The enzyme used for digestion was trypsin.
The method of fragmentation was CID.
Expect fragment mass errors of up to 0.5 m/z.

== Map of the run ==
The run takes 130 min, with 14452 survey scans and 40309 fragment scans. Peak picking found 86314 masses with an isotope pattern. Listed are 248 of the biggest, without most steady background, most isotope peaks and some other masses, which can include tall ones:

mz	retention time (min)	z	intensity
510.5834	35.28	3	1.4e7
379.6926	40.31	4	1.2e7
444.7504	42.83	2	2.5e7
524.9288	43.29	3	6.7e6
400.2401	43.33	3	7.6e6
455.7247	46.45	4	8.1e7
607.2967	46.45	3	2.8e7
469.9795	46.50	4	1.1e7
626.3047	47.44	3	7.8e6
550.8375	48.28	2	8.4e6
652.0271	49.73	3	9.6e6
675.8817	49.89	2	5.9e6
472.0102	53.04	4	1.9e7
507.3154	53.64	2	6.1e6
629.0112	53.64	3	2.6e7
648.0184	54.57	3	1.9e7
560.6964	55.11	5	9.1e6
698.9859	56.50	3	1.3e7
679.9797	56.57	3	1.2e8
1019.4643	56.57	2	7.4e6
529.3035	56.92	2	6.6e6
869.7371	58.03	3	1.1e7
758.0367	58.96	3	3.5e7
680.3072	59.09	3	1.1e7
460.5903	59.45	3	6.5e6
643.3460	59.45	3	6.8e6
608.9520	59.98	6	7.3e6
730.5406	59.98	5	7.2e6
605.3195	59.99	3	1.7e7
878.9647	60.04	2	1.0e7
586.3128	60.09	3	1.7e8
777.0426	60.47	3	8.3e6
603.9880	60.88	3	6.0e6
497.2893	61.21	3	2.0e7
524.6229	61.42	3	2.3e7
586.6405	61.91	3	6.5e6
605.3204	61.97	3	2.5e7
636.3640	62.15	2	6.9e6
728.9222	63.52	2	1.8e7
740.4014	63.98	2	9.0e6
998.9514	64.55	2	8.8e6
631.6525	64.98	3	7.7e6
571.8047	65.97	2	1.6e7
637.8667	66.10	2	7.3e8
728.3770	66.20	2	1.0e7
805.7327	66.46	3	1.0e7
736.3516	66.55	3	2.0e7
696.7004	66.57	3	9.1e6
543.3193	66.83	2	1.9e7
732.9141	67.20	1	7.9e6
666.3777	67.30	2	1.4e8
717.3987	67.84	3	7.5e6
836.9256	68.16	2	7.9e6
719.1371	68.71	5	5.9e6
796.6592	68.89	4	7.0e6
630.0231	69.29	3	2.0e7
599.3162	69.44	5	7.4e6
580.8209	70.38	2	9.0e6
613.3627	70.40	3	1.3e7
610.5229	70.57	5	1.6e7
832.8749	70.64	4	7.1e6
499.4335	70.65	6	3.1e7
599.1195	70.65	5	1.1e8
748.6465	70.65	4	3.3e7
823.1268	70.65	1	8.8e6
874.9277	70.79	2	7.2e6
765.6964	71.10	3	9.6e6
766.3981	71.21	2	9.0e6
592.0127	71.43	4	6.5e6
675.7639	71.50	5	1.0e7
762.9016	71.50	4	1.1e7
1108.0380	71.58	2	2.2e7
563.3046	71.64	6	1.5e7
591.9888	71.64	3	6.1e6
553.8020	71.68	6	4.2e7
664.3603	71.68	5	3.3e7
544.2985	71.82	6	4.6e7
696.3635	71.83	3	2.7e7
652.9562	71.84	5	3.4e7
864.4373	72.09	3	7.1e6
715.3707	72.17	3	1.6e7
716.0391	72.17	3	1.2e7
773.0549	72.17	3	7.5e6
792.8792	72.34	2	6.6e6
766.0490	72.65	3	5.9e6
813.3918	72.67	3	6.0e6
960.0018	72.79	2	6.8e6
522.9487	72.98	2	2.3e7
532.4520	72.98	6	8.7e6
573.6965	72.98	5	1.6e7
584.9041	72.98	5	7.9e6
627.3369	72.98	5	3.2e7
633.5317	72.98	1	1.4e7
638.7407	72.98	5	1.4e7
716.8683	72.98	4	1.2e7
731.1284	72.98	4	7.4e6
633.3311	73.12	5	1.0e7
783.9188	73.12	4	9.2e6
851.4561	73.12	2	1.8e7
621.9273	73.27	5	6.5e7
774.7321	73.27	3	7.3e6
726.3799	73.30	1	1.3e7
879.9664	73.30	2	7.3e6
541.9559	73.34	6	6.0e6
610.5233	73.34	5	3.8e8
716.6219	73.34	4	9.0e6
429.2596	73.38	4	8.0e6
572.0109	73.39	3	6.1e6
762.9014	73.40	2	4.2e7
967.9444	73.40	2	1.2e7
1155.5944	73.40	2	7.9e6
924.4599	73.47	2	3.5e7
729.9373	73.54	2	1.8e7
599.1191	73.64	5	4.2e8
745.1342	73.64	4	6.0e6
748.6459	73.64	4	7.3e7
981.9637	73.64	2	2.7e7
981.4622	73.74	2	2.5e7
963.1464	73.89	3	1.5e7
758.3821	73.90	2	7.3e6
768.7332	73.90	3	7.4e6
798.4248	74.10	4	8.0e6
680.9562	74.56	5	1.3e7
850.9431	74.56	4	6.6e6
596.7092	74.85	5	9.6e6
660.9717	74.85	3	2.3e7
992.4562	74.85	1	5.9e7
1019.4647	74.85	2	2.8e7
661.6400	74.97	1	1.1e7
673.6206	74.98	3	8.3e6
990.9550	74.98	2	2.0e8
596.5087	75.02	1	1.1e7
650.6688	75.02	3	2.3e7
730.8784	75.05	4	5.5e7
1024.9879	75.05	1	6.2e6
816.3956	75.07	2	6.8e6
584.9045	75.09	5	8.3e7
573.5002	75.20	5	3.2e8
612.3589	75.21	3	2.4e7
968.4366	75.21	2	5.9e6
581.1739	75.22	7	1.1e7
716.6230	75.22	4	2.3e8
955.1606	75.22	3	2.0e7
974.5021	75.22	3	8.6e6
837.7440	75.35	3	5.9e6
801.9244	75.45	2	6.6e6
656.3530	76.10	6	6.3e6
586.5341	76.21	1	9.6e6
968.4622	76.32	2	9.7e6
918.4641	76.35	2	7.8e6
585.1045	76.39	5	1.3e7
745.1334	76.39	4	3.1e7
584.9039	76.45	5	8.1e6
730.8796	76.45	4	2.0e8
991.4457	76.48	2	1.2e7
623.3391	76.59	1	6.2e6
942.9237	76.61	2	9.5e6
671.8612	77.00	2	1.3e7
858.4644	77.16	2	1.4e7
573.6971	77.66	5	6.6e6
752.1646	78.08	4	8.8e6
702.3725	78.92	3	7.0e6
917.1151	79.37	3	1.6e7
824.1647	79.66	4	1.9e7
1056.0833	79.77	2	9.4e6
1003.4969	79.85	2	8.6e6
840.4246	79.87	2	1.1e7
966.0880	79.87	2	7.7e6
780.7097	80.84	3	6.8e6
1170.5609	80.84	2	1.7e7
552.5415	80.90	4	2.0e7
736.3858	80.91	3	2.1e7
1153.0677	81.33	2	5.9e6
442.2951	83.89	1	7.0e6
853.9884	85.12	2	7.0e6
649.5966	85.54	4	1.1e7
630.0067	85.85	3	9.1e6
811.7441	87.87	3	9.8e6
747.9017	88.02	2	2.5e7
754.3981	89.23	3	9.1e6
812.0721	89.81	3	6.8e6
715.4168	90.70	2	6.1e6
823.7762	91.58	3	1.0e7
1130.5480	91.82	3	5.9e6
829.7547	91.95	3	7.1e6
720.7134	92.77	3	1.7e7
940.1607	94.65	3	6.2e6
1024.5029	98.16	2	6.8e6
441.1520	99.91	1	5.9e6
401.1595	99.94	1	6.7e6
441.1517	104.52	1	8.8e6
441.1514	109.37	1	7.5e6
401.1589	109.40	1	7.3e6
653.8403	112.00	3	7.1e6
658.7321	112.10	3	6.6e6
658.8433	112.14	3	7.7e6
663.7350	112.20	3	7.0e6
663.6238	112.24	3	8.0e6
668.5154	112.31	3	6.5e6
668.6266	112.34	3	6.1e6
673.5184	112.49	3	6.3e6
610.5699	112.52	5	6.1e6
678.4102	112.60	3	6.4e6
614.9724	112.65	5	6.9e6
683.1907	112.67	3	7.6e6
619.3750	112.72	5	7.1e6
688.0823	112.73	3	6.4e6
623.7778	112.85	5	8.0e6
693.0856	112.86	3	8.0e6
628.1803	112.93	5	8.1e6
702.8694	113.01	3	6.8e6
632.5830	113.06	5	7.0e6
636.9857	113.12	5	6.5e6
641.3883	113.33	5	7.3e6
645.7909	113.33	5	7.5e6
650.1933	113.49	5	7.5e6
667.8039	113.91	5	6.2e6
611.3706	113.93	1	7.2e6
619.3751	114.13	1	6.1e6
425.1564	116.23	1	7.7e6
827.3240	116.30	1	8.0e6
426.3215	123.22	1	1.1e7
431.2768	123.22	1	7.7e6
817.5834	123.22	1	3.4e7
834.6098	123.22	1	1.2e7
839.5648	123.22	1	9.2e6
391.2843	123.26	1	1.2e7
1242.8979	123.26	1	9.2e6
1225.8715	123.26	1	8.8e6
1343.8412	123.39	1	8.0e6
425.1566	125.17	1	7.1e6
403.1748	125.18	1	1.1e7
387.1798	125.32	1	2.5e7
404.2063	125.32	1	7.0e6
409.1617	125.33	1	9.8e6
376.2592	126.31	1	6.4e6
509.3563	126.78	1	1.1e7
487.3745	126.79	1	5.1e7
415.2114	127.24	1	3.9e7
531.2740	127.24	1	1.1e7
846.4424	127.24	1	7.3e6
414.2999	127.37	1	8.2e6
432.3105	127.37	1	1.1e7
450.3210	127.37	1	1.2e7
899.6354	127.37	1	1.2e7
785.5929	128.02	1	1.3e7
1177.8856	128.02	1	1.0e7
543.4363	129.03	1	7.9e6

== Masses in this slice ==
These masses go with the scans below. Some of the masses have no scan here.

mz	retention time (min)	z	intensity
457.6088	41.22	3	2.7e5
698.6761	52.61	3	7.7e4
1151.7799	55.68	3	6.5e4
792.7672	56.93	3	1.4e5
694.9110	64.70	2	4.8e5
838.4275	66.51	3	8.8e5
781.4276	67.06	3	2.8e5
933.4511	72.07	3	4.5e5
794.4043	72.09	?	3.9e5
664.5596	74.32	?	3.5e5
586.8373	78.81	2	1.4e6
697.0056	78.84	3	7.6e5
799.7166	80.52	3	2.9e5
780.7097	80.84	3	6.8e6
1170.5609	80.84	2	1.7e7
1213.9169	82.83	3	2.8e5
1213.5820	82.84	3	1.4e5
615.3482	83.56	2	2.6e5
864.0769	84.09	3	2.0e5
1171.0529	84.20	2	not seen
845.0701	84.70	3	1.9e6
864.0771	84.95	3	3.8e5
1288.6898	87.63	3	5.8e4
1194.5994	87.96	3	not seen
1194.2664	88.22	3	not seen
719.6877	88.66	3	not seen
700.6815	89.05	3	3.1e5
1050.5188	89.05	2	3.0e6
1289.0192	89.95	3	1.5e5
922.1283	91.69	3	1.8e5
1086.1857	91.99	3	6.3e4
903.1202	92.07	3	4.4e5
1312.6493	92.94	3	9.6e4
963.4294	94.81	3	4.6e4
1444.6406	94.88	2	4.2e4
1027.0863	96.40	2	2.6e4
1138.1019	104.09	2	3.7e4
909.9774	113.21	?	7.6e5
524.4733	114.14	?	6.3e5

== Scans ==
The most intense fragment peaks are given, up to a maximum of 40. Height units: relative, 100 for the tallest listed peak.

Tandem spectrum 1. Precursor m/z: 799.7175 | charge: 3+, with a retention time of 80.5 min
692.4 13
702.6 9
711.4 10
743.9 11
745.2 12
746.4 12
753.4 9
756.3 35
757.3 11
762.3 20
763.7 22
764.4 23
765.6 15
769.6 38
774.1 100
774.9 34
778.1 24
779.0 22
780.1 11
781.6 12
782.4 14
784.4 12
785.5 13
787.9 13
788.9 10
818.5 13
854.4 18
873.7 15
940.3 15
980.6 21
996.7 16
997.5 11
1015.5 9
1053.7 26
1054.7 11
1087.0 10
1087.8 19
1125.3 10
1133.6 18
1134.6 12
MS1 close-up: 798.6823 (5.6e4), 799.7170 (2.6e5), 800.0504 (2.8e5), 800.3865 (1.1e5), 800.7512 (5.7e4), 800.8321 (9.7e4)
Possible identities:
  (+57.02)-EENVGLHQTLDQTLNELNC(+57.02)I: 0.15
  EENVGLH(+57.02)QTLDQTLNELNC(+57.02)I: 0.10
Positional isomers that this scan does not fully resolve.
Annotated peaks (first sequence):
mz,ion
711.4,b(12)^2+
762.3,y(6)
818.5,b(14)^2+ or b(7)-H2O
996.7,b(17)^2+
1053.7,b(18)^2+
1133.6,b(19)^2+

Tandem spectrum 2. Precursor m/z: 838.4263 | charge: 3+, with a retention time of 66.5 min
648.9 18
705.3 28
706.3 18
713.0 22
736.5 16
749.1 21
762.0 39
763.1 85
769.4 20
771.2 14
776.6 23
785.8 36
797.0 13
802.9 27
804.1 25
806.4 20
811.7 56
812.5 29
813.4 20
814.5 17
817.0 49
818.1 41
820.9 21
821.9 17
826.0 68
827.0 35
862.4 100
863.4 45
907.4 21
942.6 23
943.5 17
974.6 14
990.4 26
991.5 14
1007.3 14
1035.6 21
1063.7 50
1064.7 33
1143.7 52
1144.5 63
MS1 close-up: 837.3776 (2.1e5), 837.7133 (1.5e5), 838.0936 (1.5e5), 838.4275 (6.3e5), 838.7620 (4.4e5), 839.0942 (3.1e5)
Possible identities:
  LLC(+57.02)GGGAAADRGYFIQPTVFGDVK selected as M+1: 0.85
Annotated peaks:
mz,ion
705.3,b(14)^2+
762.0,b(15)^2+
763.1,y(22)^3+
826.0,b(16)^2+
862.4,y(8)
863.4,y(8) isotope
907.4,y(16)^2+
942.6,y(17)^2+
974.6,b(19)^2+
990.4,y(9)
991.5,y(9) isotope
1063.7,y(21)^2+
1143.7,y(22)^2+

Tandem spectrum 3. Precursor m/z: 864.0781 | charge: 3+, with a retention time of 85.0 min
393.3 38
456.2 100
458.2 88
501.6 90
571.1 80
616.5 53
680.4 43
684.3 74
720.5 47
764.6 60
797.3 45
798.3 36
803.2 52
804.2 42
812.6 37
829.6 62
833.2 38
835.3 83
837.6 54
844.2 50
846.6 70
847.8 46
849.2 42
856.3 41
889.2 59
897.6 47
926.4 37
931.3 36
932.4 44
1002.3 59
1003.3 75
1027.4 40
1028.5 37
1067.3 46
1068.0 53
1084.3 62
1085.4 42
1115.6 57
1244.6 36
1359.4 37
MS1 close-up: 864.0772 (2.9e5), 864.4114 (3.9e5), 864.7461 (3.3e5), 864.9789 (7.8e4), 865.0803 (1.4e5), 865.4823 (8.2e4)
Possible identities:
  (+57.02)-REDPTFQALEDFGTELIDSGHR: 0.45
  RE(+57.02)DPTFQALEDFGTELIDSGHR: 0.10
  RED(+57.02)PTFQALEDFGTELIDSGHR: 0.10
Positional isomers that this scan does not fully resolve.
Annotated peaks (first sequence):
mz,ion
456.2,y(4)
458.2,b(3)
501.6,b(8)^2+
571.1,y(5)
616.5,y(11)^2+
680.4,b(11)^2+
684.3,y(6)
797.3,y(7)
803.2,b(6)
833.2,b(14)^2+
897.6,b(15)^2+
926.4,y(8)
931.3,b(7)
1002.3,b(8)
1027.4,y(9)
1068.0,b(18)^2+
1084.3,y(10)
1085.4,y(10) isotope
1115.6,b(9) or y(20)-H2O^2+
1244.6,b(10)
1359.4,b(11)

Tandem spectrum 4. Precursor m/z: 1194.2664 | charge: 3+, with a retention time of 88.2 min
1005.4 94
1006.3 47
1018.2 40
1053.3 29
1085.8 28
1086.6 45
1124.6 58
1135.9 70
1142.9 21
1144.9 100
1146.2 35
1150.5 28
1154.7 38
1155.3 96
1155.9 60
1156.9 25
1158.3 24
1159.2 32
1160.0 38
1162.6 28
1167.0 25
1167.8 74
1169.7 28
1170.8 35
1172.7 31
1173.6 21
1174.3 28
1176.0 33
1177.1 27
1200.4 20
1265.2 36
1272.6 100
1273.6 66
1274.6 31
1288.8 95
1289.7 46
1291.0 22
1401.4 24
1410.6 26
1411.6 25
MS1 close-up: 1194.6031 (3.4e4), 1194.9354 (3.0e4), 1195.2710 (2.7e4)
Possible identities:
  DADEPQRLQFPLPSAQWSLEPGIPQWANYVK: 0.90
Annotated peaks:
mz,ion
1005.4,y(8)
1006.3,y(8) isotope
1053.3,b(9)
1085.8,y(19)^2+
1142.9,y(20)^2+
1155.3,b(20)^2+
1200.4,b(10)
1272.6,y(11)
1273.6,y(11) isotope
1288.8,b(23)^2+
1401.4,b(25)^2+ or y(12)
1410.6,b(12)
1411.6,b(12) isotope

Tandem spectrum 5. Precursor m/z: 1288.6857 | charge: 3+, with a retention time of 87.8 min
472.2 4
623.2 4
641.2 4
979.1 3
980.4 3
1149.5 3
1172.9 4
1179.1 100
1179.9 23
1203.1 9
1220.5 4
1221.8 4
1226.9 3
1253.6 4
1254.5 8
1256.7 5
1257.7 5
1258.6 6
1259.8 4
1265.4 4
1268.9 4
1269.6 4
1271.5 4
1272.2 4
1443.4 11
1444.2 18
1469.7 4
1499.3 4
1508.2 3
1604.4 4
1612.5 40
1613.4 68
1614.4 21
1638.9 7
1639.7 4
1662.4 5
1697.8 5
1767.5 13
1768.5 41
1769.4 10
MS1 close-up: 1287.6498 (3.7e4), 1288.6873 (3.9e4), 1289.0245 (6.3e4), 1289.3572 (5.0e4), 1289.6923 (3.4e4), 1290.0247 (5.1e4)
Possible identities:
  TSAAPGGVPLQPQDLEFTKLPNGLVIASLENYAPLSR: 0.60
Annotated peaks:
mz,ion
472.2,y(4)
623.2,b(8)-H2O
641.2,b(8)
1149.5,y(10)
1179.1,y(33)^3+
1220.5,y(11)
1443.4,y(26)^2+
1612.5,y(29)^2+
1767.5,y(33)^2+

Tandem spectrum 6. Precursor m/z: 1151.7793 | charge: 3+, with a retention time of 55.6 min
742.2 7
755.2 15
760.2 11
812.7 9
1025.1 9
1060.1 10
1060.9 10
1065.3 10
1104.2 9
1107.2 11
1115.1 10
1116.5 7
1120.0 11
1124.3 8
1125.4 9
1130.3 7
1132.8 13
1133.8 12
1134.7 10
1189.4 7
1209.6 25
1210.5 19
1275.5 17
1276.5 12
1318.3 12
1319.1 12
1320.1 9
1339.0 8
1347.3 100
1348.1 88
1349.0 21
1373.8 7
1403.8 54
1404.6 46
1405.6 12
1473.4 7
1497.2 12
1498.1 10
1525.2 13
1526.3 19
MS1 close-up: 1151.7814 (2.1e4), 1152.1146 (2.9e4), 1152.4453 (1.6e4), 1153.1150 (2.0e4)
Possible identities:
  C(+57.02)DQGWLGSMC(+57.02)EC(+57.02)SEEDYRPSQQEEC(+57.02)SPK selected as M+1: 0.70
  C(+57.02)DQGWLGSMC(+57.02)EC(+57.02)SEEDYRPSQQ(+0.98)EEC(+57.02)SPK: 0.10
  C(+57.02)DQGWLGSMC(+57.02)EC(+57.02)SEEDYRPSQ(+0.98)QEEC(+57.02)SPK: 0.05
Annotated peaks (first sequence):
mz,ion
742.2,b(6)-H2O
760.2,b(6)
812.7,y(13)^2+
1060.1,y(26)^3+
1065.3,y(17)^2+
1132.8,b(18)^2+
1189.4,y(10)
1209.6,y(19)^2+
1347.3,y(22)^2+
1403.8,y(23)^2+
1525.2,y(25)^2+

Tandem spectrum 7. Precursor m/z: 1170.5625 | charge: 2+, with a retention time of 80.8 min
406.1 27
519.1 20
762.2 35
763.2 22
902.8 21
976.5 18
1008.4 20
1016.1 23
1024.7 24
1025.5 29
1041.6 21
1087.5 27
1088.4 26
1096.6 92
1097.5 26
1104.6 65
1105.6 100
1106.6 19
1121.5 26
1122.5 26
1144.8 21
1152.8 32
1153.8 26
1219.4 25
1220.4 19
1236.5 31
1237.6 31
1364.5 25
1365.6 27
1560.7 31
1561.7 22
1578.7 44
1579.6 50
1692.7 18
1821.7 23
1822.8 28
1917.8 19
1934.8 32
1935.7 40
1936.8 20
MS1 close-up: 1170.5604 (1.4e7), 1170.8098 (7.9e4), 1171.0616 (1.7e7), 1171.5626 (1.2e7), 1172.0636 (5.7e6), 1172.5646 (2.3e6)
Possible identities:
  EENVGLHQTLDQTLNELNC(+57.02)I: 0.99
Annotated peaks:
mz,ion
406.1,y(3)
519.1,y(4)
762.2,y(6)
763.2,y(6) isotope
976.5,y(8)
1008.4,b(9)
1016.1,b(18)-H2O^2+
1041.6,y(18)^2+
1104.6,y(9)
1121.5,b(10)
1219.4,y(10)
1220.4,y(10) isotope
1236.5,b(11)
1364.5,b(12)
1560.7,b(14)-H2O
1578.7,b(14)
1579.6,b(14) isotope
1692.7,b(15)
1821.7,b(16)
1822.8,b(16) isotope
1917.8,b(17)-NH3
1934.8,b(17)
1935.7,b(17) isotope

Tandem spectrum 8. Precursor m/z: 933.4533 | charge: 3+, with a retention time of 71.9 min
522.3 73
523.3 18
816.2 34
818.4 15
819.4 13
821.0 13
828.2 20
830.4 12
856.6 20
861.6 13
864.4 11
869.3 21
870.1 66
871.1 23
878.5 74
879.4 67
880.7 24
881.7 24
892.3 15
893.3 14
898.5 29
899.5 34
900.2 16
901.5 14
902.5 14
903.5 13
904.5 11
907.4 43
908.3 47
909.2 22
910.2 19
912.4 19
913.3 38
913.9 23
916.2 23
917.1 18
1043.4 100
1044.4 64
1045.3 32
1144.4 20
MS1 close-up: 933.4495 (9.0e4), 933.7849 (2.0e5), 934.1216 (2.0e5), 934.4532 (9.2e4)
Possible identities:
  IGRYNLTPTIFFC(+57.02)ATPPDDGNLC(+57.02)R: 0.60
Annotated peaks:
mz,ion
522.3,y(9)^2+
818.4,b(7)
828.2,b(14)^2+
878.5,b(15)^2+
892.3,y(15)^2+
898.5,b(8)-NH3
1043.4,y(9)
1044.4,y(9) isotope
1144.4,y(10)

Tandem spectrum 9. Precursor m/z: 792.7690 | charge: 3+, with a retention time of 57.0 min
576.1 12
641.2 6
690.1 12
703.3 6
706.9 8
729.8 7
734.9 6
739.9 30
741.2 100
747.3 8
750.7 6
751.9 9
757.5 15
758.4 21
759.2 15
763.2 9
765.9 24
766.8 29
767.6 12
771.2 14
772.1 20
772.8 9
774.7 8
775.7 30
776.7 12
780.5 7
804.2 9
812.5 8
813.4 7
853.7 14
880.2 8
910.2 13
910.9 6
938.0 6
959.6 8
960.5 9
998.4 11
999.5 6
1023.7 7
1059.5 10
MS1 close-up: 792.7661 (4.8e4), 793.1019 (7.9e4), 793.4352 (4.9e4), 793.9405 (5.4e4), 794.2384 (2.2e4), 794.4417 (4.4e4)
Possible identities:
  (+57.02)-RIVITGDADIDHDQVLVQAIK: 0.60
Annotated peaks:
mz,ion
576.1,y(10)^2+
690.1,y(12)^2+
739.9,b(13)^2+
747.3,y(13)^2+
804.2,b(14)^2+
812.5,b(7)
853.7,b(15)^2+
910.2,b(16)^2+
959.6,b(17)^2+
998.4,b(9)
999.5,b(9) isotope
1023.7,b(18)^2+
1059.5,b(19)^2+

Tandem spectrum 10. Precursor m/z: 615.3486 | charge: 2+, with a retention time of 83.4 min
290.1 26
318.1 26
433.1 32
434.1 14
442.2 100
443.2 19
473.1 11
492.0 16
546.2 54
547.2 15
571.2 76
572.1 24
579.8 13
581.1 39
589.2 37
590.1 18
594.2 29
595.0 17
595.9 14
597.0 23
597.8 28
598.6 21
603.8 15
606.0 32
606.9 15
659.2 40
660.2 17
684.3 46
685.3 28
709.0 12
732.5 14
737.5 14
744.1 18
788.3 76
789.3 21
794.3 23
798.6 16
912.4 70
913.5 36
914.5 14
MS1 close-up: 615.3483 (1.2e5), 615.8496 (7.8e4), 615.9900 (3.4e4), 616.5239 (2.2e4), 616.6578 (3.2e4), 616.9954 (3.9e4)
Possible identities:
  (+57.02)-FLDLLEPLGR: 0.70
Annotated peaks:
mz,ion
290.1,a(2)
318.1,b(2)
433.1,b(3)
442.2,y(4)
443.2,y(4) isotope
546.2,b(4)
547.2,b(4) isotope
571.2,y(5)
572.1,y(5) isotope
606.0,parent-H2O^2+
659.2,b(5)
660.2,b(5) isotope
684.3,y(6)
788.3,b(6)
789.3,b(6) isotope
912.4,y(8)
913.5,y(8) isotope

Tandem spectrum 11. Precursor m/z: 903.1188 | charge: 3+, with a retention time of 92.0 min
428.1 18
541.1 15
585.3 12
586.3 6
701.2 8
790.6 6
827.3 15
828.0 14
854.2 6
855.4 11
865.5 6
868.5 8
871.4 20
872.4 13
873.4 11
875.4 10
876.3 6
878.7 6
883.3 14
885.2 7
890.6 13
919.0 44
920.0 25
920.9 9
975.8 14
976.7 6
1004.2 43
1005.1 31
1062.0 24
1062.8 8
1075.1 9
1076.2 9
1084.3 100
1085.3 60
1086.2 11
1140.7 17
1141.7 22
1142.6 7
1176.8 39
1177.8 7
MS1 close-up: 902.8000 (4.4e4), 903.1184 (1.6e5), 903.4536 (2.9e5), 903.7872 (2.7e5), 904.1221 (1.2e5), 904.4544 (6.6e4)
Possible identities:
  DLQAIC(+57.02)GLSC(+57.02)DELSSMVLELKGLR: 0.90
Annotated peaks:
mz,ion
428.1,b(4)
541.1,b(5)
701.2,b(6)
827.3,y(22)^3+
854.2,b(8)-NH3
871.4,b(8)
872.4,b(8) isotope
875.4,y(15)^2+
919.0,y(16)^2+
975.8,y(17)^2+
1004.2,y(18)^2+
1075.1,y(19)-H2O^2+
1084.3,y(19)^2+
1140.7,y(20)^2+

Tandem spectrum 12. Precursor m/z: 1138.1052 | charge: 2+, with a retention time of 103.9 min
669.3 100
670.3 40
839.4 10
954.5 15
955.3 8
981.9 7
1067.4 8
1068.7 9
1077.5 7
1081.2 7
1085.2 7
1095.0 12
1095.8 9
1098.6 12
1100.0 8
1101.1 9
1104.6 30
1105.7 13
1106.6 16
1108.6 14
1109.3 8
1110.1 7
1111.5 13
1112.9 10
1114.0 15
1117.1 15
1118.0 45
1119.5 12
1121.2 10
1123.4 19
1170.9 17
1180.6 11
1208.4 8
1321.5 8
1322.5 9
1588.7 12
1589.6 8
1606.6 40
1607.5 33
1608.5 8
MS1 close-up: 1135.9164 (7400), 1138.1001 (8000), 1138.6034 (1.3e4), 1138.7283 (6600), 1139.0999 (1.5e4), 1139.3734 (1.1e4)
Possible identities:
  N(+0.98)GSLFEADFILLDGIPANVIR: 0.65
Annotated peaks:
mz,ion
669.3,y(6)
670.3,y(6) isotope
839.4,y(8)
954.5,y(9)
955.3,y(9) isotope
1067.4,y(10)
1077.5,b(10)-H2O
1180.6,y(11)
1208.4,b(11)
1321.5,b(12)
1588.7,b(15)-H2O
1606.6,b(15)
1607.5,b(15) isotope

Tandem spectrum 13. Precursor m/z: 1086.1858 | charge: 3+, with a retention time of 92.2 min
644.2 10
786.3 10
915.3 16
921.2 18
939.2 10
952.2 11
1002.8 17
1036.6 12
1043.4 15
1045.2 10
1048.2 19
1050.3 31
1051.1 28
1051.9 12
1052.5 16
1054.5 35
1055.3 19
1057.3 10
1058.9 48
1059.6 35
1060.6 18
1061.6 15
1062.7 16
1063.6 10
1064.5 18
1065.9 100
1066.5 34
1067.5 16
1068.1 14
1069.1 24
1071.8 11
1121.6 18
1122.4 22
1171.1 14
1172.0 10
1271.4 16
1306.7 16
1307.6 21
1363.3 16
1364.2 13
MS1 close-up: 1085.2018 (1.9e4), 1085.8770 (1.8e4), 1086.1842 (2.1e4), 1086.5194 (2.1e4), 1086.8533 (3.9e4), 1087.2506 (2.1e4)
Possible identities:
  C(+57.02)PSGPGTFTFQTSQGNDIFQAVEAAIQQQK selected as M+1: 0.60
Annotated peaks:
mz,ion
644.2,y(5)
786.3,y(7) or b(8)-H2O
1052.5,b(10)
1121.6,b(21)^2+
1171.1,b(22)^2+
1271.4,b(24)^2+
1306.7,b(25)^2+
1363.3,b(26)^2+

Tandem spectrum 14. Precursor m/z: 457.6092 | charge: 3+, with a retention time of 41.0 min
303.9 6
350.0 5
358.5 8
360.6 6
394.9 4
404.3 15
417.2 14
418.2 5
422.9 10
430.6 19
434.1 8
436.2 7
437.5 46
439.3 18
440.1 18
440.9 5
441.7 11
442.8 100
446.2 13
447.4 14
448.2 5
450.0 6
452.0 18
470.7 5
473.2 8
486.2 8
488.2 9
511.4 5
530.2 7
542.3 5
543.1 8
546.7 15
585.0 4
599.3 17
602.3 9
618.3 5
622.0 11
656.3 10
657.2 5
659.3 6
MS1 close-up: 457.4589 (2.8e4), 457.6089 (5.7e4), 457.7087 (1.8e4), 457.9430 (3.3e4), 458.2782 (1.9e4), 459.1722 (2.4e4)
Possible identities:
  LSEIVGLRSQLR: 0.80
Annotated peaks:
mz,ion
452.0,parent-H2O^3+
599.3,b(6)
659.3,y(5)

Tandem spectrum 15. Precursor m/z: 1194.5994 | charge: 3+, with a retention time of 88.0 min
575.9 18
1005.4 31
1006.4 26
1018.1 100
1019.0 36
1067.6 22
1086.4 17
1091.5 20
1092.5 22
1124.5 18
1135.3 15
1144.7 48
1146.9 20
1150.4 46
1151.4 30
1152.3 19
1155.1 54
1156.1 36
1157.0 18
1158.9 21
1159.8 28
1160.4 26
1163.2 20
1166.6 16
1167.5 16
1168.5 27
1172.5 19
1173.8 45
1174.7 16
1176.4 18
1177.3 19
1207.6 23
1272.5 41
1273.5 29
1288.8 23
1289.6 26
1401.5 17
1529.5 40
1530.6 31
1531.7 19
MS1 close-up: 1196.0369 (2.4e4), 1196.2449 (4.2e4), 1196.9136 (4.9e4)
Possible identities:
  DADEPQRLQFPLPSAQWSLEPGIPQWANYVK selected as M+1: 0.55
Annotated peaks:
mz,ion
1005.4,y(8)
1086.4,y(19)^2+
1155.1,b(20)^2+
1172.5,a(10)
1272.5,y(11)
1273.5,y(11) isotope
1288.8,b(23)^2+
1401.5,b(25)^2+ or y(12)
1529.5,b(27)^2+

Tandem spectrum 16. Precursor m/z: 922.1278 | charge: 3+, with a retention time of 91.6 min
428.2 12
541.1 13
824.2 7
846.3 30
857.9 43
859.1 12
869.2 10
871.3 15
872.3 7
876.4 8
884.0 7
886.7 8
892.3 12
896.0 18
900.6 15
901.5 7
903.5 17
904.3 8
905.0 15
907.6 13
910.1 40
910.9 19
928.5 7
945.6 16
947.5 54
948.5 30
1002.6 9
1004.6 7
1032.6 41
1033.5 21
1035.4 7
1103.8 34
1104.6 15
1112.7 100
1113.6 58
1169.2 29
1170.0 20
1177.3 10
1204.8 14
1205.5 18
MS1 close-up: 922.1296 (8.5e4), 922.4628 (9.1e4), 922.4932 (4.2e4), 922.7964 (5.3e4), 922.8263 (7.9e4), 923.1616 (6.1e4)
Possible identities:
  DLQAIC(+57.02)GLSC(+57.02)DELSSM(+57.02)VLELKGLR: 0.10
  DLQAIC(+57.02)GLSC(+57.02)DE(+57.02)LSSMVLELKGLR: 0.10
  DLQAIC(+57.02)GLSC(+57.02)D(+57.02)ELSSMVLELKGLR: 0.05
  DLQAIC(+57.02)GLSC(+57.02)DELSSMVLE(+57.02)LKGLR: 0.05
Positional isomers that this scan does not fully resolve.
Annotated peaks (first sequence):
mz,ion
428.2,b(4)
541.1,b(5)
824.2,y(14)^2+
846.3,y(22)^3+
871.3,b(8)
872.3,b(8) isotope
884.0,y(23)^3+
947.5,y(16)^2+
1032.6,y(18)^2+
1103.8,y(19)-H2O^2+
1112.7,y(19)^2+
1169.2,y(20)^2+
1204.8,y(21)^2+
1205.5,a(11)

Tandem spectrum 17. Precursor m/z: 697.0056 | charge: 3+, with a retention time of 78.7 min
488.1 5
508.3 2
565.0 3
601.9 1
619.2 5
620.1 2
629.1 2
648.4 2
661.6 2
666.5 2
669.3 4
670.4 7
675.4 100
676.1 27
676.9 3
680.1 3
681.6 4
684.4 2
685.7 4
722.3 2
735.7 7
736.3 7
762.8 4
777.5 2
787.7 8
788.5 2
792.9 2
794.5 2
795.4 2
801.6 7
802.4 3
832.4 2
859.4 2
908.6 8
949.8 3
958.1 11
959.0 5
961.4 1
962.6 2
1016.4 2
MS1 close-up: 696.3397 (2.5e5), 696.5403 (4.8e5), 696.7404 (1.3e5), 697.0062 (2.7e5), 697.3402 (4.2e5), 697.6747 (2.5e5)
Possible identities:
  (+57.02)-GHYTEGAELIENVMDVVR: 0.45
  GH(+57.02)YTEGAELIENVMDVVR: 0.20
  GHYTE(+57.02)GAELIENVMDVVR: 0.05
Positional isomers that this scan does not fully resolve.
Annotated peaks (first sequence):
mz,ion
508.3,b(9)^2+
565.0,b(10)^2+
801.6,b(14)^2+
908.6,b(16)^2+
958.1,b(17)^2+

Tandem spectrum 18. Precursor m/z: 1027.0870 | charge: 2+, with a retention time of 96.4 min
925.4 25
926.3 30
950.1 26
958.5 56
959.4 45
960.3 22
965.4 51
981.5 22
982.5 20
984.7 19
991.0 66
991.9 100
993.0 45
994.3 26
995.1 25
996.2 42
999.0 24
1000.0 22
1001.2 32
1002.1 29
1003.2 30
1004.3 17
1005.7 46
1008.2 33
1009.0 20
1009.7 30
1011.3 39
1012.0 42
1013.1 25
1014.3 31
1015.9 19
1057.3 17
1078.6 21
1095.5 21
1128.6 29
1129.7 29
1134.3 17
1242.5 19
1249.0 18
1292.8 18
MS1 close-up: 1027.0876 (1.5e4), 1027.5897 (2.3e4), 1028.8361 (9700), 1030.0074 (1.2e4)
Possible identities: no reliable match

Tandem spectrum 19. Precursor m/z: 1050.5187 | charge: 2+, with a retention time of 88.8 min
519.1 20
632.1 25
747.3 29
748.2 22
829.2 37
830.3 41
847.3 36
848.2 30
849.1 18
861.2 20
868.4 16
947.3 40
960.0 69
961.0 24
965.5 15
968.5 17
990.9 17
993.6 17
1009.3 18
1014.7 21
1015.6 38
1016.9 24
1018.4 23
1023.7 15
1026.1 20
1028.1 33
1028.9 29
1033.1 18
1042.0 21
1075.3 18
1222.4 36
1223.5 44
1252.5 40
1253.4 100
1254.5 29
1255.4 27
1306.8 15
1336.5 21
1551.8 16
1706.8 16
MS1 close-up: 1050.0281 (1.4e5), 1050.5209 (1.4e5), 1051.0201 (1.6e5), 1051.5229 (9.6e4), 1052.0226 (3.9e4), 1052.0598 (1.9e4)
Possible identities:
  YGINTTDIFQTVDLWEGK: 0.99
Annotated peaks:
mz,ion
519.1,y(4)
632.1,y(5) or b(6)-H2O
747.3,y(6)
861.2,b(8)-NH3
947.3,y(8)
960.0,y(17)-H2O^2+
1075.3,y(9)
1222.4,y(10)
1336.5,b(12)-NH3
1551.8,y(13)

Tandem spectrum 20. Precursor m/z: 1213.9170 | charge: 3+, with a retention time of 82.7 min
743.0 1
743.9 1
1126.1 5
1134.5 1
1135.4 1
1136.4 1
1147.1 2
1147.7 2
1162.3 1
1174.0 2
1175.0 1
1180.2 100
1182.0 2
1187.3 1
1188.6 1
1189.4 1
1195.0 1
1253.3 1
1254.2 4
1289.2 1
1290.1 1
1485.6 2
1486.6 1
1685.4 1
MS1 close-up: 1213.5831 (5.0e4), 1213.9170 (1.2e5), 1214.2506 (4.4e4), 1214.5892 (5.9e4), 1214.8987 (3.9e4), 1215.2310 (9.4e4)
Possible identities:
  VVWSDSFEIAAPSDSYLSAEPGQDVTLTC(+57.02)QLPR selected as M+1: 0.50
Annotated peaks: none

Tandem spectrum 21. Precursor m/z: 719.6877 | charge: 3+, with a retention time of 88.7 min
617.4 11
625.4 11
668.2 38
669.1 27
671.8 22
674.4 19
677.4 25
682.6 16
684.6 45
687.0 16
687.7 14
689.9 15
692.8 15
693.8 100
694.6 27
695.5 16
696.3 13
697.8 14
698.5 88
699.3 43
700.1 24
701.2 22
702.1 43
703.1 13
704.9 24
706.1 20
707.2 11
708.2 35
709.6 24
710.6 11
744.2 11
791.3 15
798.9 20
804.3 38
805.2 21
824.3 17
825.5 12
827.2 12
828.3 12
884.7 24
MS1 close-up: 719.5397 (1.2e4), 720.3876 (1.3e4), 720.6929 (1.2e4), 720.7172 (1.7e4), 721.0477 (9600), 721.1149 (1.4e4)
Possible identities: none found

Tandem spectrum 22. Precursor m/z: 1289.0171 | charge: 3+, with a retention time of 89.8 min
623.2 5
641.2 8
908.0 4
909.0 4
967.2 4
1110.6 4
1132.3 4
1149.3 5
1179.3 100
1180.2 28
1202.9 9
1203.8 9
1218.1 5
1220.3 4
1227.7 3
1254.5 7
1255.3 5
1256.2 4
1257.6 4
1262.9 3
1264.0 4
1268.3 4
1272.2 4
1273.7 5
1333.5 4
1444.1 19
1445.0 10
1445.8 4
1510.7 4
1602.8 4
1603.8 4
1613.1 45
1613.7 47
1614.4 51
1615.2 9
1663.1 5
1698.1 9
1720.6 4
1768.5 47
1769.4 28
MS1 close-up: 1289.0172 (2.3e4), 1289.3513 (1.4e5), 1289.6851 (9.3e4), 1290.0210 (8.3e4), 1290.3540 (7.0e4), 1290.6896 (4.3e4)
Possible identities:
  TSAAPGGVPLQPQDLEFTKLPN(+0.98)GLVIASLENYAPLSR: 0.55
Annotated peaks:
mz,ion
623.2,b(8)-H2O
641.2,b(8)
908.0,y(17)^2+
1149.3,y(10)
1179.3,y(33)^3+
1202.9,y(34)^3+
1220.3,y(11)
1257.6,b(25)-H2O^2+
1273.7,y(23)^2+
1333.5,y(12)
1444.1,y(26)^2+
1602.8,y(15)
1603.8,y(15) isotope
1613.1,y(29)^2+

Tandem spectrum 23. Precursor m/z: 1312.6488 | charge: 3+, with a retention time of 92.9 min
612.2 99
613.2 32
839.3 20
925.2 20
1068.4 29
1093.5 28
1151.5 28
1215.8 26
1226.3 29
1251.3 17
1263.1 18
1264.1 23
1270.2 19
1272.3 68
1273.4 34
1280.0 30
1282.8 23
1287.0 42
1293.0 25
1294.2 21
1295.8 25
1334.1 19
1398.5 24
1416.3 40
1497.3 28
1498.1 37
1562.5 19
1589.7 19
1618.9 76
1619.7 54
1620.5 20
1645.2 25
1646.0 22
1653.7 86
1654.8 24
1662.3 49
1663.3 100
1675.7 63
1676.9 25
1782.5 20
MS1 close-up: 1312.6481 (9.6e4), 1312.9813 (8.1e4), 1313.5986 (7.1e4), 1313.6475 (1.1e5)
Possible identities:
  ENENVINEYSSILEDQRLYIDETVNDNIPLNLR selected as M+1: 0.70
Annotated peaks:
mz,ion
612.2,y(5)
613.2,y(5) isotope
839.3,y(7)
925.2,b(8)-NH3
1068.4,y(9)
1093.5,y(18)^2+
1151.5,y(19)^2+
1215.8,y(20)^2+
1272.3,y(21)^2+
1334.1,b(22)^2+
1497.3,y(25)^2+
1618.9,y(27)^2+
1662.3,b(28)^2+
1675.7,y(28)^2+

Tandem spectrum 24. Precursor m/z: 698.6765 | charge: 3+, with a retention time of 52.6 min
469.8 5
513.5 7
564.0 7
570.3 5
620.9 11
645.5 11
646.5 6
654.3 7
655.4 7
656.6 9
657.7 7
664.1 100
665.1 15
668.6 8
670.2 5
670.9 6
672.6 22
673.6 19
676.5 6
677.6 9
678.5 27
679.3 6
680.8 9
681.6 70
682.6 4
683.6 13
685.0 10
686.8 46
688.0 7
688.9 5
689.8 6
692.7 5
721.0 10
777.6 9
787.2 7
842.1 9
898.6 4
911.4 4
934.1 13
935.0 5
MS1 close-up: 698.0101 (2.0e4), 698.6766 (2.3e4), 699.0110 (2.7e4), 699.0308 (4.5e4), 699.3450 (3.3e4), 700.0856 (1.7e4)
Possible identities:
  (+57.02)-LHEFTISGTTYTPEGEVR: 0.25
  LH(+57.02)EFTISGTTYTPEGEVR: 0.10
Positional isomers that this scan does not fully resolve.
Annotated peaks (first sequence):
mz,ion
654.3,b(11)^2+
787.2,y(7)

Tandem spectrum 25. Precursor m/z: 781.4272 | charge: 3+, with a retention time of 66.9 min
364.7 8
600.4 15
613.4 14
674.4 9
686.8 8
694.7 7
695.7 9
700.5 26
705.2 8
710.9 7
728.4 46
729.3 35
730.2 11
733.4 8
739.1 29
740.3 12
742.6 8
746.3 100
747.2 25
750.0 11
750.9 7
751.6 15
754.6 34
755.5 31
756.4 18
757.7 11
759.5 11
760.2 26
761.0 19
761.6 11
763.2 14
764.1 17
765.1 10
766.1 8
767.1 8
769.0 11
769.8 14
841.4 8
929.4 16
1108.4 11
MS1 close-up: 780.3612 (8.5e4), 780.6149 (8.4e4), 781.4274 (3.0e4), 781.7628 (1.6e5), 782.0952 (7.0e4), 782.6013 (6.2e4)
Possible identities:
  SKVPAFVRMIAPEGSLVFHEK: 0.40
Annotated peaks:
mz,ion
613.4,b(6)-NH3
705.2,b(13)-H2O^2+
742.6,b(14)^2+
841.4,y(7)-H2O

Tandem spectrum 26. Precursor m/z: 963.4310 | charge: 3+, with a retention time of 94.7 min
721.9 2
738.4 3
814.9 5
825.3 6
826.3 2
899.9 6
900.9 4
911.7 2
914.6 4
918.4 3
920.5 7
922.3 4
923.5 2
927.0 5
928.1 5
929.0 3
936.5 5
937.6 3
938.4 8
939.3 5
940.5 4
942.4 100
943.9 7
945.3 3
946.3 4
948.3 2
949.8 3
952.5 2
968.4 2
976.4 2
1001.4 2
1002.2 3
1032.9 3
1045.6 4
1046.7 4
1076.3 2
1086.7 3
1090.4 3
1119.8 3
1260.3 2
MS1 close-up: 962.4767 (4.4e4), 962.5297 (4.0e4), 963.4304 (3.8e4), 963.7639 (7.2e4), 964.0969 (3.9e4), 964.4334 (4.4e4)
Possible identities:
  STDYANFYQGLWDC(+57.02)TGALSDELSFK: 0.90
Annotated peaks:
mz,ion
721.9,y(13)^2+
738.4,y(6)
814.9,y(14)^2+
825.3,y(7)
826.3,y(7) isotope
899.9,y(16)^2+
938.4,y(8)
939.3,y(8) isotope
1045.6,y(18)^2+
1090.4,b(9)
1260.3,b(11)

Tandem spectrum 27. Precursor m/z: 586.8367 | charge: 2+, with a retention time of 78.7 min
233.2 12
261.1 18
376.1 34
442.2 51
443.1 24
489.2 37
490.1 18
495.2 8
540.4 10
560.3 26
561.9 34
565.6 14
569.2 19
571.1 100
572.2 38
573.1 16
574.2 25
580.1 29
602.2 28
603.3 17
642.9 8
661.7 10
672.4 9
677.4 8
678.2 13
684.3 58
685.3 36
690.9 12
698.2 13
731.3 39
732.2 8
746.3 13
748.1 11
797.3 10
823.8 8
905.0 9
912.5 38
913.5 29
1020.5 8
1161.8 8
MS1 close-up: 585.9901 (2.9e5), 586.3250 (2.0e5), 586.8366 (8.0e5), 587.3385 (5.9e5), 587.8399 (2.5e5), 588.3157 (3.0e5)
Possible identities:
  FLDLLEPLGR: 0.99
Annotated peaks:
mz,ion
261.1,b(2)
376.1,b(3)
442.2,y(4)
489.2,b(4)
571.1,y(5)
572.2,y(5) isotope
602.2,b(5)
684.3,y(6)
731.3,b(6)
732.2,b(6) isotope
797.3,y(7)
912.5,y(8)

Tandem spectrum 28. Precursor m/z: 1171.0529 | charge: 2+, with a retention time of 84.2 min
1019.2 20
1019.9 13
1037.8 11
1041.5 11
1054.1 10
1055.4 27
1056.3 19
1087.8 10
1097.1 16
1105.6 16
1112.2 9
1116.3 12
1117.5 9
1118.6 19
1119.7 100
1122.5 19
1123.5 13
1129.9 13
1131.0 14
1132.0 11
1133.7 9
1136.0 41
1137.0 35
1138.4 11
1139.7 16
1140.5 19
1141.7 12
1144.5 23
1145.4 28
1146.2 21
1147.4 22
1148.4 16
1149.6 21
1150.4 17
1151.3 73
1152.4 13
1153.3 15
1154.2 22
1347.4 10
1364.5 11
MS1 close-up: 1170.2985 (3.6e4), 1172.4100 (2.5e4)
Possible identities:
  EEN(+0.98)VGLHQTLDQTLNELNC(+57.02)I: 0.25
  EENVGLHQ(+0.98)TLDQTLNELNC(+57.02)I: 0.10
Positional isomers that this scan does not fully resolve.
Annotated peaks (first sequence):
mz,ion
1122.5,b(10)
1123.5,b(10) isotope

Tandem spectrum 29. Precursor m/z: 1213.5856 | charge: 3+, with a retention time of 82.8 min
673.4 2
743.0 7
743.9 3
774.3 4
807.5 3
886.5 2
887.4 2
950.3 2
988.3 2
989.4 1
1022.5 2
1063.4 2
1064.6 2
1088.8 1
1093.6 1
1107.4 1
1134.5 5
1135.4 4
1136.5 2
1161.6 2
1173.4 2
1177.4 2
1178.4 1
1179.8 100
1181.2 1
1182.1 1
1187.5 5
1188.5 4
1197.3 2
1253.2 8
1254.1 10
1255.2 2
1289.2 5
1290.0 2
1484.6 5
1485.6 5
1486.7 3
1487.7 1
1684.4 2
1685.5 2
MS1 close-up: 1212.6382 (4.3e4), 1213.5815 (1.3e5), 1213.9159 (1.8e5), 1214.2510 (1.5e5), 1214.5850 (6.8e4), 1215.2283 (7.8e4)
Possible identities:
  VVWSDSFEIAAPSDSYLSAEPGQDVTLTC(+57.02)QLPR: 0.90
Annotated peaks:
mz,ion
743.0,y(13)^2+
774.3,y(6)
807.5,y(14)^2+
887.4,y(7)
950.3,b(8)
988.3,y(8)
989.4,y(8) isotope
1063.4,b(9)
1134.5,b(10)
1187.5,b(11)-H2O
1188.5,b(11)-H2O isotope
1253.2,y(23)^2+
1484.6,y(13)
1485.6,y(13) isotope

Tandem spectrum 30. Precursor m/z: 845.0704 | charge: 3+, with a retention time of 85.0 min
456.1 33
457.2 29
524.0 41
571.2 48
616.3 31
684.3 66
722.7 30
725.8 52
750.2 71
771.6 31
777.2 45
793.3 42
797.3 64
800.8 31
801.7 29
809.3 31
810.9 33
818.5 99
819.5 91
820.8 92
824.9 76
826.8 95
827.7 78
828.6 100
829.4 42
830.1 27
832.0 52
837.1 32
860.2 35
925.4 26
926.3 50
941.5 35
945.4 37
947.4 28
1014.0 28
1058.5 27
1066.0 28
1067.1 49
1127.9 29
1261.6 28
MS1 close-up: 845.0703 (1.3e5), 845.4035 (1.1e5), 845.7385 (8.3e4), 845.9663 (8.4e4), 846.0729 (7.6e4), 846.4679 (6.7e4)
Possible identities:
  REDPTFQALEDFGTELIDSGHR: 0.99
Annotated peaks:
mz,ion
456.1,y(4)
571.2,y(5)
616.3,y(11)^2+
684.3,y(6)
725.8,b(12)^2+
750.2,y(20)^3+
793.3,y(21)^3+
797.3,y(7)
830.1,y(15)^2+
925.4,b(16)^2+
926.3,y(8)
945.4,b(8)
1058.5,b(9)
1067.1,y(19)^2+

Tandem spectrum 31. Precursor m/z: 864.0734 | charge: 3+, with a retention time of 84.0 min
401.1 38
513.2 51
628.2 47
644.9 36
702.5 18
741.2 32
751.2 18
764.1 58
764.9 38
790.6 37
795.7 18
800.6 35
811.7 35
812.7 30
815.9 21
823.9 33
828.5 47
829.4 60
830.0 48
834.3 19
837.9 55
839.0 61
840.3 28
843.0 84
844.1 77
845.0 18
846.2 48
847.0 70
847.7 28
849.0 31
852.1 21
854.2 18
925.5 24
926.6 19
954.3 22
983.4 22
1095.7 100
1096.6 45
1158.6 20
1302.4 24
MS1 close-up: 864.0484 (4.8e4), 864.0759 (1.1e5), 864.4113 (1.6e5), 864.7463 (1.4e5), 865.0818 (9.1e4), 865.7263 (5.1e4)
Possible identities:
  REDPTFQALEDFGTELIDSGH(+57.02)R: 0.35
Annotated peaks:
mz,ion
401.1,b(3)
513.2,y(4)
628.2,y(5)
644.9,y(11)^2+
702.5,y(12)^2+
741.2,y(6)
795.7,b(14)-H2O^2+ or b(14)-NH3^2+
823.9,y(14)^2+
854.2,y(7)
925.5,b(16)^2+
983.4,y(8)
1095.7,y(19)^2+
1302.4,b(11)

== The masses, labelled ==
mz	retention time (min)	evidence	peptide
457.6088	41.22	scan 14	LSEIVGLRSQLR (uncertain)
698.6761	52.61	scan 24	(+57.02)-LHEFTISGTTYTPEGEVR (only a guess)
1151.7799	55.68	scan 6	C(+57.02)DQGWLGSMC(+57.02)EC(+57.02)SEEDYRPSQQEEC(+57.02)SPK selected as M+1 (modification uncertain)
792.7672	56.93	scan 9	(+57.02)-RIVITGDADIDHDQVLVQAIK (uncertain)
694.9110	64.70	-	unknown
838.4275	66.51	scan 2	LLC(+57.02)GGGAAADRGYFIQPTVFGDVK selected as M+1
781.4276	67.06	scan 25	SKVPAFVRMIAPEGSLVFHEK (only a guess)
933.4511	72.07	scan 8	IGRYNLTPTIFFC(+57.02)ATPPDDGNLC(+57.02)R (uncertain)
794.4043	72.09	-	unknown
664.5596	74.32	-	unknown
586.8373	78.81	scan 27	FLDLLEPLGR
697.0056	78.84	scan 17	(+57.02)-GHYTEGAELIENVMDVVR (only a guess)
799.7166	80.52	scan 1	(+57.02)-EENVGLHQTLDQTLNELNC(+57.02)I (only a guess)
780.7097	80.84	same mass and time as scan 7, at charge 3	EENVGLHQTLDQTLNELNC(+57.02)I
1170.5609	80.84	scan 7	EENVGLHQTLDQTLNELNC(+57.02)I
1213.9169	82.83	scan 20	VVWSDSFEIAAPSDSYLSAEPGQDVTLTC(+57.02)QLPR selected as M+1 (uncertain)
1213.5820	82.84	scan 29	VVWSDSFEIAAPSDSYLSAEPGQDVTLTC(+57.02)QLPR
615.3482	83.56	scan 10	(+57.02)-FLDLLEPLGR (uncertain)
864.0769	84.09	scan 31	REDPTFQALEDFGTELIDSGH(+57.02)R (only a guess)
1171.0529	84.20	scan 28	EEN(+0.98)VGLHQTLDQTLNELNC(+57.02)I (only a guess)
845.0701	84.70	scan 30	REDPTFQALEDFGTELIDSGHR
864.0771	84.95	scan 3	(+57.02)-REDPTFQALEDFGTELIDSGHR (only a guess)
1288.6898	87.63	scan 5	TSAAPGGVPLQPQDLEFTKLPNGLVIASLENYAPLSR (uncertain)
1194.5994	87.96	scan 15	DADEPQRLQFPLPSAQWSLEPGIPQWANYVK selected as M+1 (uncertain)
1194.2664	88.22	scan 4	DADEPQRLQFPLPSAQWSLEPGIPQWANYVK
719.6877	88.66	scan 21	unknown
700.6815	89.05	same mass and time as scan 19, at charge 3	YGINTTDIFQTVDLWEGK
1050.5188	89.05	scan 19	YGINTTDIFQTVDLWEGK
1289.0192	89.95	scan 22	TSAAPGGVPLQPQDLEFTKLPN(+0.98)GLVIASLENYAPLSR (uncertain)
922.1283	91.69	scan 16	DLQAIC(+57.02)GLSC(+57.02)DELSSM(+57.02)VLELKGLR (only a guess)
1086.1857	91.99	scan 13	C(+57.02)PSGPGTFTFQTSQGNDIFQAVEAAIQQQK selected as M+1 (uncertain)
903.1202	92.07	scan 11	DLQAIC(+57.02)GLSC(+57.02)DELSSMVLELKGLR
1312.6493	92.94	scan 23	ENENVINEYSSILEDQRLYIDETVNDNIPLNLR selected as M+1 (uncertain)
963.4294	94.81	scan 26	STDYANFYQGLWDC(+57.02)TGALSDELSFK
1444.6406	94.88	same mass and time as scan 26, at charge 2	STDYANFYQGLWDC(+57.02)TGALSDELSFK
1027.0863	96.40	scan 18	unknown
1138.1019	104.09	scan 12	N(+0.98)GSLFEADFILLDGIPANVIR (uncertain)
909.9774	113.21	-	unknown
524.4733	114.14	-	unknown